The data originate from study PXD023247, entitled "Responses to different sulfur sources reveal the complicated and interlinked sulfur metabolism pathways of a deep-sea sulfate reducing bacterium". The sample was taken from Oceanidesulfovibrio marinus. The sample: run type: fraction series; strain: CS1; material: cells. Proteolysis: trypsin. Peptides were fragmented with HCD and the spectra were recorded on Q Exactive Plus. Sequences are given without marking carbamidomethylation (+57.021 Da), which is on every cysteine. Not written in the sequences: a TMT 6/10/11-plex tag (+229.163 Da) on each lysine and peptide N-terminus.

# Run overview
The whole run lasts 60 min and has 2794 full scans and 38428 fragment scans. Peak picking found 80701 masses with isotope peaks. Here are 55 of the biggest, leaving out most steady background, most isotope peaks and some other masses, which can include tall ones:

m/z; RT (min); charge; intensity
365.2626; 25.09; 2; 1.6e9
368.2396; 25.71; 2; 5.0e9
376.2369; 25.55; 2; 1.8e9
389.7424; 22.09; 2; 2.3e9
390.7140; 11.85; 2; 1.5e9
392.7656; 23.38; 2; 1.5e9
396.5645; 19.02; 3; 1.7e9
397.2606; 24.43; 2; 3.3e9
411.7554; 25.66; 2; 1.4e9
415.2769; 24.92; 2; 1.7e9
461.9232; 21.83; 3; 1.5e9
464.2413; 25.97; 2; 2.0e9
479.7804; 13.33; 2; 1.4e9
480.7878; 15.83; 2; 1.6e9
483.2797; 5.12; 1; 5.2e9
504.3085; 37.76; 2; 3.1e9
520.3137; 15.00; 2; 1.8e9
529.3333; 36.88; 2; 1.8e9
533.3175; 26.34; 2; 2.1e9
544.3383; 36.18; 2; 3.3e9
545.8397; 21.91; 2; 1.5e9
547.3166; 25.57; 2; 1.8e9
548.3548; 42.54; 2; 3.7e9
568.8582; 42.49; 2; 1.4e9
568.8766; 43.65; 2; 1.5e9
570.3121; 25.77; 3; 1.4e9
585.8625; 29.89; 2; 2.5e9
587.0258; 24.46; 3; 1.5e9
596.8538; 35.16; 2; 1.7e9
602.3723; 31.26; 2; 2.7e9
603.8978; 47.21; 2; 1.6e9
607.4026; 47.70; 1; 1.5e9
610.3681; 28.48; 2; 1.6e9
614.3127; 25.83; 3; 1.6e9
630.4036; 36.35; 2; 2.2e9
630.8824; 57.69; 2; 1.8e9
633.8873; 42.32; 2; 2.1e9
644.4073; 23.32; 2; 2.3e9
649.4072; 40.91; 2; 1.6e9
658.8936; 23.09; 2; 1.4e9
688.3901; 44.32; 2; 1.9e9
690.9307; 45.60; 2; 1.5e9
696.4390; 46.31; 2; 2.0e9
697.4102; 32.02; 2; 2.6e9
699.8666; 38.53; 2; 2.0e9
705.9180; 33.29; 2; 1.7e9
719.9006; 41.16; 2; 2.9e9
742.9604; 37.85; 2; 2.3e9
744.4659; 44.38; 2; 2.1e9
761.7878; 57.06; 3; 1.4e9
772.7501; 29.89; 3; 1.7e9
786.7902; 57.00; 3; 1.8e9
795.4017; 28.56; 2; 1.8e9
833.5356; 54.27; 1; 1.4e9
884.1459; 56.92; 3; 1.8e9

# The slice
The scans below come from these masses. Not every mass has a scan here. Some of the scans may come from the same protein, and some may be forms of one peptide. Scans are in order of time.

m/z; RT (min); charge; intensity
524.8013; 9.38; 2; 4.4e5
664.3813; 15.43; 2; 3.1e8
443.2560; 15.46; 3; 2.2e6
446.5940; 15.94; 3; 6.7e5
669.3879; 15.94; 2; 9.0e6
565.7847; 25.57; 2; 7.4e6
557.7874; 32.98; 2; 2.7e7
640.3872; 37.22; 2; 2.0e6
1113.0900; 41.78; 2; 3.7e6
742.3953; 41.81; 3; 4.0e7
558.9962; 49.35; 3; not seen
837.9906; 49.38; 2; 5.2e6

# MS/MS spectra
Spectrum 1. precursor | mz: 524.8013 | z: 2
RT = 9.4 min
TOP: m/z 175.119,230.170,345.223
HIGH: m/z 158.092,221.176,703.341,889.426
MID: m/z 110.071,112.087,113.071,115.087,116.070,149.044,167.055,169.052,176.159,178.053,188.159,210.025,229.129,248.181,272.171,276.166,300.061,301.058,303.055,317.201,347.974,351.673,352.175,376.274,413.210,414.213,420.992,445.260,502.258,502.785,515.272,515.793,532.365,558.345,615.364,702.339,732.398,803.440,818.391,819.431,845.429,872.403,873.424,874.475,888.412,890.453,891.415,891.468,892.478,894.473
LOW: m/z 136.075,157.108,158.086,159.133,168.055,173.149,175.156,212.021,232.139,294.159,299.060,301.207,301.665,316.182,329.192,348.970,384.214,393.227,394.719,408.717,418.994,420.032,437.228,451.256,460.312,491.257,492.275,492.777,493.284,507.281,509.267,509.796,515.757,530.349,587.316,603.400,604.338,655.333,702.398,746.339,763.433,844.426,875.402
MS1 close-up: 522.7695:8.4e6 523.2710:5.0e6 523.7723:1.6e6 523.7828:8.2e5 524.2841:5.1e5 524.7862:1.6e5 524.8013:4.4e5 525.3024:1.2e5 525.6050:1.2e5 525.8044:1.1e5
Peak identities: 175.119 = y1 +R, 491.257 = y5, 604.338 = y6 +L, 732.398 = y7 +Q, 317.201 = b1 +S, 445.260 = b2 +Q, 558.345 = b3 +L, 615.364 = b4 +G, 702.398 = b5 +S, 803.440 = b6 +T, 874.475 = b7 +A, 157.108 = y1-H2O, 158.092 = y1-NH3, 229.129 = y2-NH3, 329.192 = y3-H2O, 587.316 = y6-NH3, 294.159 = y6-NH3++, 530.349 = a3, 515.793 = parent-H2O++, 112.087 = imm. R-NH3, 230.170 = whole tag
Candidate: SQLGSTAR (confidence 99%)
Protein: Pyruvate kinase (pyk, A0A6P1ZEY1)

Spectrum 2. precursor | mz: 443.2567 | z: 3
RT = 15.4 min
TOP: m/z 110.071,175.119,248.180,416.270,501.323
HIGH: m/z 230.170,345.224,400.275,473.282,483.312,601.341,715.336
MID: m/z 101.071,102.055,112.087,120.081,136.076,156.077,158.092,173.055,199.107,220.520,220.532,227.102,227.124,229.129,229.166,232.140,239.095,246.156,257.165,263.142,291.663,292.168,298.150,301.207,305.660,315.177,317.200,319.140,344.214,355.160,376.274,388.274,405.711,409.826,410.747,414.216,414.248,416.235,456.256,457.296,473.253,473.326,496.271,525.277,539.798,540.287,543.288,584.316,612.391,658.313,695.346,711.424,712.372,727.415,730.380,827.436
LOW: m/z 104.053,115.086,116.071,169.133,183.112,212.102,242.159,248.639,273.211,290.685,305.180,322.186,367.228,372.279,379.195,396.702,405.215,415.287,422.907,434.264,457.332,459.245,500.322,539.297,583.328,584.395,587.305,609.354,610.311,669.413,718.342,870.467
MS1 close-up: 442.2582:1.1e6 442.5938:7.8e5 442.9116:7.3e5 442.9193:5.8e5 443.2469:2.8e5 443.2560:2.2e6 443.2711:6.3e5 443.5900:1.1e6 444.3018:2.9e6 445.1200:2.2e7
Peak identities: 175.119 = y1 +R, 246.156 = y2 +A, 345.224 = y3 +V, 473.282 = y4 +Q, 601.341 = y5 +Q, 730.380 = y6 +E, 827.436 = y7 +P, 301.207 = b1 +A, 400.275 = b2 +V, 501.323 = b3 +T, 727.415 = b5 +PE, 158.092 = y1-NH3, 229.129 = y2-NH3, 456.256 = y4-NH3, 584.316 = y5-NH3, 712.372 = y6-H2O, 405.215 = y7-H2O++, 405.711 = y7-NH3++, 483.312 = b3-H2O, 273.211 = a1, 372.279 = a2, 473.326 = a3, 355.160 = internal PEQ, 101.071 = imm. Q, 102.055 = imm. E, 112.087 = imm. R-NH3, 230.170 = whole tag
Candidate: AVTPEQQVAR (confidence 99%)
Protein: Pyruvate kinase (pyk, A0A6P1ZEY1)

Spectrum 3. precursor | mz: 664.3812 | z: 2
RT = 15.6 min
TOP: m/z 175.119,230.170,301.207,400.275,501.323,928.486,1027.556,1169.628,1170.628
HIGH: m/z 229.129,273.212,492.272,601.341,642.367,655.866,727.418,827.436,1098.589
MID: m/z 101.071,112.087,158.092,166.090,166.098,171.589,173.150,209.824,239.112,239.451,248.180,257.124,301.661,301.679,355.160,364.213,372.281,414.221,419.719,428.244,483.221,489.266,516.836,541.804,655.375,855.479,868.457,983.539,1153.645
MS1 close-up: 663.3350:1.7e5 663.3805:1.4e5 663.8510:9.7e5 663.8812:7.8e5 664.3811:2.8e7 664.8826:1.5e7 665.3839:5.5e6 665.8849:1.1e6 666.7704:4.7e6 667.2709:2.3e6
Same neutral mass as scan 2, in a different charge state and at about the same time. The peaks in common include scan 2's b1, b2, b3, b5, y1, y5 and y7.
Peak identities: 175.119 = y1 +R, 601.341 = y5, 827.436 = y7 +PE, 414.221 = y7++, 928.486 = y8 +T, 1027.556 = y9 +V, 301.207 = b1 +A, 400.275 = b2 +V, 501.323 = b3 +T, 727.418 = b5 +PE, 855.479 = b6 +Q, 983.539 = b7 +Q, 1153.645 = b9 +VA, 158.092 = y1-NH3, 229.129 = y2-NH3, 273.212 = a1, 372.281 = a2, 655.375 = parent-H2O++, 655.866 = parent-NH3++, 257.124 = internal QQ, 355.160 = internal PEQ, 483.221 = internal PEQQ, 101.071 = imm. Q, 112.087 = imm. R-NH3, 230.170 = whole tag
Candidate: AVTPEQQVAR (confidence 99%)
Protein: Pyruvate kinase (pyk, A0A6P1ZEY1)

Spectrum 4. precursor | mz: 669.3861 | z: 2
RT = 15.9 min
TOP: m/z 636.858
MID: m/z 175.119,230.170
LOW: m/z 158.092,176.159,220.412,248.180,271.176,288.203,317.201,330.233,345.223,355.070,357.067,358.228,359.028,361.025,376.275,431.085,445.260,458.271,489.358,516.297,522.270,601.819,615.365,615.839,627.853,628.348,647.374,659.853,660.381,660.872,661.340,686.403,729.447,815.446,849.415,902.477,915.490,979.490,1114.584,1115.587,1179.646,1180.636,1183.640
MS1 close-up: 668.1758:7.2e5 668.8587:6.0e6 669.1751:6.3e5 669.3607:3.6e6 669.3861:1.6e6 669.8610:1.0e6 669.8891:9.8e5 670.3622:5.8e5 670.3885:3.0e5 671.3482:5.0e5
Peak identities: 376.275 = y1 +K, 489.358 = y2 +I, 317.201 = b1 +S, 849.415 = b6, 660.381 = parent-H2O++, 660.872 = parent-NH3++, 230.170 = whole tag
Candidate: STSTNEIK (confidence 90%)
Protein: Pyruvate kinase (pyk, A0A6P1ZEY1)
Probably mixed in: QSAVAESM[+15.9949]LR/2 at m/z 668.86, with 175.119 = y1, 288.203 = y2, 445.260 = b2, 516.297 = b3, 522.270 = y4, 615.365 = b4, 686.403 = b5, 815.446 = b6, 902.477 = b7, 979.490 = y9

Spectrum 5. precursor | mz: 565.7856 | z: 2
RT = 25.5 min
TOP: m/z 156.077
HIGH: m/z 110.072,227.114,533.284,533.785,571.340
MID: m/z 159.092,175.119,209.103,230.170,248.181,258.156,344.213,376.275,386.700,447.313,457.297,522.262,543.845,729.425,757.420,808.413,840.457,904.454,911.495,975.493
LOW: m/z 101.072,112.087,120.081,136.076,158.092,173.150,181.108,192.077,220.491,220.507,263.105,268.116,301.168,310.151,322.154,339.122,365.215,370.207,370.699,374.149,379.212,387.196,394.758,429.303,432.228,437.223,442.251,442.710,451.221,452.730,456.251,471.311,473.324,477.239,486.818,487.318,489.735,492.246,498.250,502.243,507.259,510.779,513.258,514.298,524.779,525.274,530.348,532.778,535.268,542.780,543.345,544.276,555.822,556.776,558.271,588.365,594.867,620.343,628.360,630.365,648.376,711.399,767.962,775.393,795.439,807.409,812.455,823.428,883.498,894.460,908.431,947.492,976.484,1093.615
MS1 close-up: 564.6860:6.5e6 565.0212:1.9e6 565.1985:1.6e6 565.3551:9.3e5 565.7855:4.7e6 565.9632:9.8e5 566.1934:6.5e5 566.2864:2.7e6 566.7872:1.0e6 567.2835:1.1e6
Peak identities: 156.077 = y1 +H, 227.114 = y2 +A, 374.149 = y3 +M[+15.9949], 344.213 = b1 +N, 457.297 = b2 +L, 571.340 = b3 +N, 757.420 = b4 +W, 904.454 = b5 +M[+15.9949], 975.493 = b6 +A, 209.103 = y2-H2O, 310.151 = y3-CH4SO, 840.457 = b5-CH4SO, 911.495 = b6-CH4SO, 429.303 = a2, 543.345 = a3, 729.425 = a4, 947.492 = a6, 533.785 = parent-CH4SO++, 556.776 = parent-H2O++, 110.072 = imm. H, 159.092 = imm. W, 230.170 = whole tag
Candidate: NLNWM[+15.9949]AH (confidence 99%)
Protein: diguanylate cyclase (E8L03_19585, A0ABX6NK66)

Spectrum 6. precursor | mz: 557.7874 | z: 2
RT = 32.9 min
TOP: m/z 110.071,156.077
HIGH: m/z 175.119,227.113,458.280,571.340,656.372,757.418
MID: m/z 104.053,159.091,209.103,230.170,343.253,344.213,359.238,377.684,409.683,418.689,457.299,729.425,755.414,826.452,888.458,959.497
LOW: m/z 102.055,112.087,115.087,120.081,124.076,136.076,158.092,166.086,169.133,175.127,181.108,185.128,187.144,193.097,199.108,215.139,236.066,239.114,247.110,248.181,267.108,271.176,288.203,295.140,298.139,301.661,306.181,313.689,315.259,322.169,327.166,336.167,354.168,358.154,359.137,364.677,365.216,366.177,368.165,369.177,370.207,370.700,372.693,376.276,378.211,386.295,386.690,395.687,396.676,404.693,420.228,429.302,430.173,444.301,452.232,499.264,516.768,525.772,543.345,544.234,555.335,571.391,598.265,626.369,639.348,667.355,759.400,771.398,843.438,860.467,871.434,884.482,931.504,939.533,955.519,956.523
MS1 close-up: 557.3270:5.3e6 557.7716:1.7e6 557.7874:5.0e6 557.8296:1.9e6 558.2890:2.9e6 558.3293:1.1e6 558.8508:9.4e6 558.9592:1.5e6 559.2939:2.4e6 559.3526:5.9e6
Against scan 5, this peptide measures about 16.00 Da lighter. Recurring here: that scan's b1, b2, b3, b4, y1 and y2. Shifted by that mass: that scan's b5 to 888.458, b6 to 959.497, y3 to 358.154.
Peak identities: 156.077 = y1 +H, 227.113 = y2 +A, 358.154 = y3 +M, 544.234 = y4 +W, 344.213 = b1 +N, 457.299 = b2 +L, 571.340 = b3 +N, 757.418 = b4 +W, 888.458 = b5 +M, 959.497 = b6 +A, 209.103 = y2-H2O, 871.434 = b5-NH3, 429.302 = a2, 543.345 = a3, 729.425 = a4, 860.467 = a5, 931.504 = a6, 104.053 = imm. M, 110.071 = imm. H, 159.091 = imm. W, 230.170 = whole tag
Candidate: NLNWMAH (confidence 98%)
Protein: diguanylate cyclase (E8L03_19585, A0ABX6NK66)

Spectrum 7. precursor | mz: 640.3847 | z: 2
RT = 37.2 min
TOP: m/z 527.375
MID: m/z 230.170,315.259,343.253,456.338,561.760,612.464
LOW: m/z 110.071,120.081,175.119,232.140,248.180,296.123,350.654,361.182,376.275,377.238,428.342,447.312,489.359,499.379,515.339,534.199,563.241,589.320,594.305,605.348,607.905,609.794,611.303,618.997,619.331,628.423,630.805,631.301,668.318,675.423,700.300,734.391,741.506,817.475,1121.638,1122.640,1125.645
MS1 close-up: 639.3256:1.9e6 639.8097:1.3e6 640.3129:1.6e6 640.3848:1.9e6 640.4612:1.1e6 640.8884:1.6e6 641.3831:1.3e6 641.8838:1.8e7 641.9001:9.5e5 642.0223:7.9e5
Peak identities: 376.275 = y1 +K, 447.312 = y2 +A, 675.423 = y4 +EV, 377.238 = b1 +F, 605.348 = b3 +ID, 734.391 = b4 +E, 120.081 = imm. F, 230.170 = whole tag
Candidate: FIDEVAK (confidence 90%)
Protein: Pyruvate kinase (pyk, A0A6P1ZEY1)

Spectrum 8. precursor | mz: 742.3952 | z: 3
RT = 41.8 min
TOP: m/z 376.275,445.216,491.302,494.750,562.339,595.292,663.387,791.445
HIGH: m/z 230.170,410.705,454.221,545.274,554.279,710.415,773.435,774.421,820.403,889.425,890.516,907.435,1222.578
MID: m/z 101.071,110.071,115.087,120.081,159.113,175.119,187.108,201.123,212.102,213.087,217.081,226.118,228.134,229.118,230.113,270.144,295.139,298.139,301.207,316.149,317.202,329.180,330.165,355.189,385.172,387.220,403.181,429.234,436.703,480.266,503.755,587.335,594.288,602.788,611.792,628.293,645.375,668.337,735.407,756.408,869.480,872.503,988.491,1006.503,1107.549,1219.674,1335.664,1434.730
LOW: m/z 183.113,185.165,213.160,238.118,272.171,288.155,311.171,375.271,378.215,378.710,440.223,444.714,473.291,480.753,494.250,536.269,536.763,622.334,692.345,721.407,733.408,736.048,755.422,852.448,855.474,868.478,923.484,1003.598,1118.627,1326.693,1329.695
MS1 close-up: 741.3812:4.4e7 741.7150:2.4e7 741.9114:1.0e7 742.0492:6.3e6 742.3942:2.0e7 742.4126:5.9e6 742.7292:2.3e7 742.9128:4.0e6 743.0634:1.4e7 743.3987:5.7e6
Peak identities: 376.275 = y1 +K, 491.302 = y2 +D, 562.339 = y3 +A, 663.387 = y4 +T, 791.445 = y5 +Q, 890.516 = y6 +V, 1003.598 = y7 +L, 1118.627 = y8 +D, 1219.674 = y9 +T, 317.202 = b1 +S, 480.266 = b2 +Y, 595.292 = b3 +D, 692.345 = b4 +P, 820.403 = b5 +Q, 907.435 = b6 +S, 1006.503 = b7 +V, 1107.549 = b8 +T, 1222.578 = b9 +D, 1335.664 = b10 +L, 1434.730 = b11 +V, 473.291 = y2-H2O, 645.375 = y4-H2O, 773.435 = y5-H2O, 774.421 = y5-NH3, 387.220 = y5-H2O++, 872.503 = y6-H2O, 889.425 = b6-H2O, 988.491 = b7-H2O, 159.113 = internal SV-CO, 183.113 = internal VT-H2O, 185.165 = internal LV-CO, 187.108 = internal SV, 201.123 = internal VT, 212.102 = internal QT-H2O, 213.087 = internal DP, 213.160 = internal LV, 217.081 = internal TD, 226.118 = internal PQ, 228.134 = internal VQ, 229.118 = internal DL, 230.113 = internal QT, 270.144 = internal SVT-H2O, 288.155 = internal SVT, 298.139 = internal VTD-H2O, 311.171 = internal VQT-H2O, 316.149 = internal VTD, 329.180 = internal VQT, 330.165 = internal TDL, 403.181 = internal SVTD, 429.234 = internal VTDL, 628.293 = internal PQSVTD, 101.071 = imm. Q, 230.170 = whole tag
Candidate: SYDPQSVTDLVQTADK (confidence 99%)
Protein: diguanylate cyclase (E8L03_19585, A0ABX6NK66)

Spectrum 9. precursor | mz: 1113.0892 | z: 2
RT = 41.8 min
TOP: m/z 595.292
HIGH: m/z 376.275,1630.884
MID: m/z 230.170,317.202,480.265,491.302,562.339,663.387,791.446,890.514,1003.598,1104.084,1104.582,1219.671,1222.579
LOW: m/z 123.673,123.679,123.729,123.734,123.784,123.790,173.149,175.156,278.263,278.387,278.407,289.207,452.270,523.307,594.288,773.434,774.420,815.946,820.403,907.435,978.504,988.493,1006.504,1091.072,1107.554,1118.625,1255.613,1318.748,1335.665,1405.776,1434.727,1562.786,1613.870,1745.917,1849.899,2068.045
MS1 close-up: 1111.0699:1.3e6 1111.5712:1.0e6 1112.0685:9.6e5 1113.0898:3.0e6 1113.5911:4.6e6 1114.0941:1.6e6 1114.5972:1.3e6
The same neutral mass as scan 8, in a different charge state and at about the same time. The peaks in common include scan 8's y2, y3, y4, y5, y6, y7, y8 and y9.
Peak identities: 376.275 = y1 +K, 491.302 = y2 +D, 562.339 = y3 +A, 663.387 = y4 +T, 791.446 = y5 +Q, 890.514 = y6 +V, 1003.598 = y7 +L, 1118.625 = y8 +D, 1219.671 = y9 +T, 1318.748 = y10 +V, 1405.776 = y11 +S, 1630.884 = y13 +PQ, 815.946 = y13++, 1745.917 = y14 +D, 317.202 = b1 +S, 480.265 = b2 +Y, 595.292 = b3 +D, 820.403 = b5 +PQ, 907.435 = b6 +S, 1006.504 = b7 +V, 1107.554 = b8 +T, 1222.579 = b9 +D, 1335.665 = b10 +L, 1434.727 = b11 +V, 1562.786 = b12 +Q, 1849.899 = b15 +TAD, 773.434 = y5-H2O, 774.420 = y5-NH3, 1613.870 = y13-NH3, 988.493 = b7-H2O, 289.207 = a1, 452.270 = a2, 978.504 = a7, 1104.084 = parent-H2O++, 1104.582 = parent-NH3++, 230.170 = whole tag
Candidate: SYDPQSVTDLVQTADK (confidence 99%)
Protein: diguanylate cyclase (E8L03_19585, A0ABX6NK66)

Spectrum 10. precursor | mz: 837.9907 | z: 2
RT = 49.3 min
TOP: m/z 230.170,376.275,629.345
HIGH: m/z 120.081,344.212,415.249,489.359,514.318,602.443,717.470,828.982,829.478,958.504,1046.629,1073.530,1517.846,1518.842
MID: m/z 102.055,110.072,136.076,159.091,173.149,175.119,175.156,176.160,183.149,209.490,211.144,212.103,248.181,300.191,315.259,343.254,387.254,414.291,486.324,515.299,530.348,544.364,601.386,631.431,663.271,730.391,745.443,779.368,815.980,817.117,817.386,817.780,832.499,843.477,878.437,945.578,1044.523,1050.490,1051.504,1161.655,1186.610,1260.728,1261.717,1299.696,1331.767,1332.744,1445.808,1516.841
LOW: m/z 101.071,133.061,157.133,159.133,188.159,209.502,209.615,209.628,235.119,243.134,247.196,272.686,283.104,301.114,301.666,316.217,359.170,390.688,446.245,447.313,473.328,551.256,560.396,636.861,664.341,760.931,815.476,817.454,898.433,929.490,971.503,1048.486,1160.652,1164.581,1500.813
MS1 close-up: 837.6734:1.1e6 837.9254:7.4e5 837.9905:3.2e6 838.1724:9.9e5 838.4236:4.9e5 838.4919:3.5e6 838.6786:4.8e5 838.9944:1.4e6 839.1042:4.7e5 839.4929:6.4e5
Peak identities: 376.275 = y1 +K, 489.359 = y2 +L, 602.443 = y3 +I, 717.470 = y4 +D, 832.499 = y5 +D, 945.578 = y6 +L, 1046.629 = y7 +T, 1161.655 = y8 +D, 1260.728 = y9 +V, 1331.767 = y10 +A, 344.212 = b1 +N, 415.249 = b2 +A, 514.318 = b3 +V, 629.345 = b4 +D, 730.391 = b5 +T, 843.477 = b6 +L, 958.504 = b7 +D, 1073.530 = b8 +D, 1186.610 = b9 +I, 1299.696 = b10 +L, 815.476 = y5-NH3, 515.299 = y7-NH3++, 316.217 = a1, 387.254 = a2, 486.324 = a3, 828.982 = parent-H2O++, 829.478 = parent-NH3++, 230.170 = whole tag
Candidate: NAVDTLDDILK (confidence 99%)
Protein: Pyruvate kinase (pyk, A0A6P1ZEY1)

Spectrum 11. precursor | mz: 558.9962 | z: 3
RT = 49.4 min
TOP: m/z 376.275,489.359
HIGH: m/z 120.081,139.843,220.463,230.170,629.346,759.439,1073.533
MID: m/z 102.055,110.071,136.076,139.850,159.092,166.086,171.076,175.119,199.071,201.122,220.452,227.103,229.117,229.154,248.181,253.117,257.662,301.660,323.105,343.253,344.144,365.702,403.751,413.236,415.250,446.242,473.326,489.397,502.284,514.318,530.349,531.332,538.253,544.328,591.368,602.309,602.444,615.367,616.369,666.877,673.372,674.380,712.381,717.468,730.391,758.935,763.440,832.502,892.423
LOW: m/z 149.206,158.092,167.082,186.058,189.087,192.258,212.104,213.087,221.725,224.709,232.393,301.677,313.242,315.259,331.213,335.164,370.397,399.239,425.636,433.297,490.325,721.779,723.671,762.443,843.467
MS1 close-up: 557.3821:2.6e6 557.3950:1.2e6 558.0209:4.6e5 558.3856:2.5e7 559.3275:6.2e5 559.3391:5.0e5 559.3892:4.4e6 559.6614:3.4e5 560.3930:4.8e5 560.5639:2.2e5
Same neutral mass as scan 10, at another charge and at about the same time. Shared peaks include scan 10's b4, b5, b8, y1, y2, y3, y4 and y5.
Peak identities: 376.275 = y1 +K, 489.359 = y2 +L, 602.444 = y3 +I, 717.468 = y4 +D, 832.502 = y5 +D, 415.250 = b2 +NA, 514.318 = b3 +V, 629.346 = b4 +D, 730.391 = b5 +T, 1073.533 = b8 +LDD, 712.381 = b5-H2O, 344.144 = internal LDD, 230.170 = whole tag
Candidate: NAVDTLDDILK (confidence 99%)
Protein: Pyruvate kinase (pyk, A0A6P1ZEY1)

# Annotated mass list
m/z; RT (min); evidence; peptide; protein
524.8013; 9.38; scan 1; SQLGSTAR; pyk
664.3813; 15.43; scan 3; AVTPEQQVAR; pyk
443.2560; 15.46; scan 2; AVTPEQQVAR; pyk
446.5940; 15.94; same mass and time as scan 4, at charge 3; STSTNEIK; pyk
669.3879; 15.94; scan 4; STSTNEIK; pyk
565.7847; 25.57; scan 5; NLNWM[+15.9949]AH; diguanylate cyclase (A0ABX6NK66)
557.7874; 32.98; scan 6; NLNWMAH; diguanylate cyclase (A0ABX6NK66)
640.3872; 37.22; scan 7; FIDEVAK; pyk
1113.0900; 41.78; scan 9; SYDPQSVTDLVQTADK; diguanylate cyclase (A0ABX6NK66)
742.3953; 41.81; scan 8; SYDPQSVTDLVQTADK; diguanylate cyclase (A0ABX6NK66)
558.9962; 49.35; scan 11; NAVDTLDDILK; pyk
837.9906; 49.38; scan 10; NAVDTLDDILK; pyk

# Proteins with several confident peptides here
- Scans 1, 2, 3, 4, 7, 10 and 11: 5 peptides of Pyruvate kinase (pyk, A0A6P1ZEY1). These scans cover residues 226-236, 328-334, 380-387, 400-409 and 462-469 of its 473 residues.
- Scans 5, 6, 8 and 9: 2 peptides of diguanylate cyclase (E8L03_19585, A0ABX6NK66). These scans cover residues 150-156 and 313-328 of its 348 residues.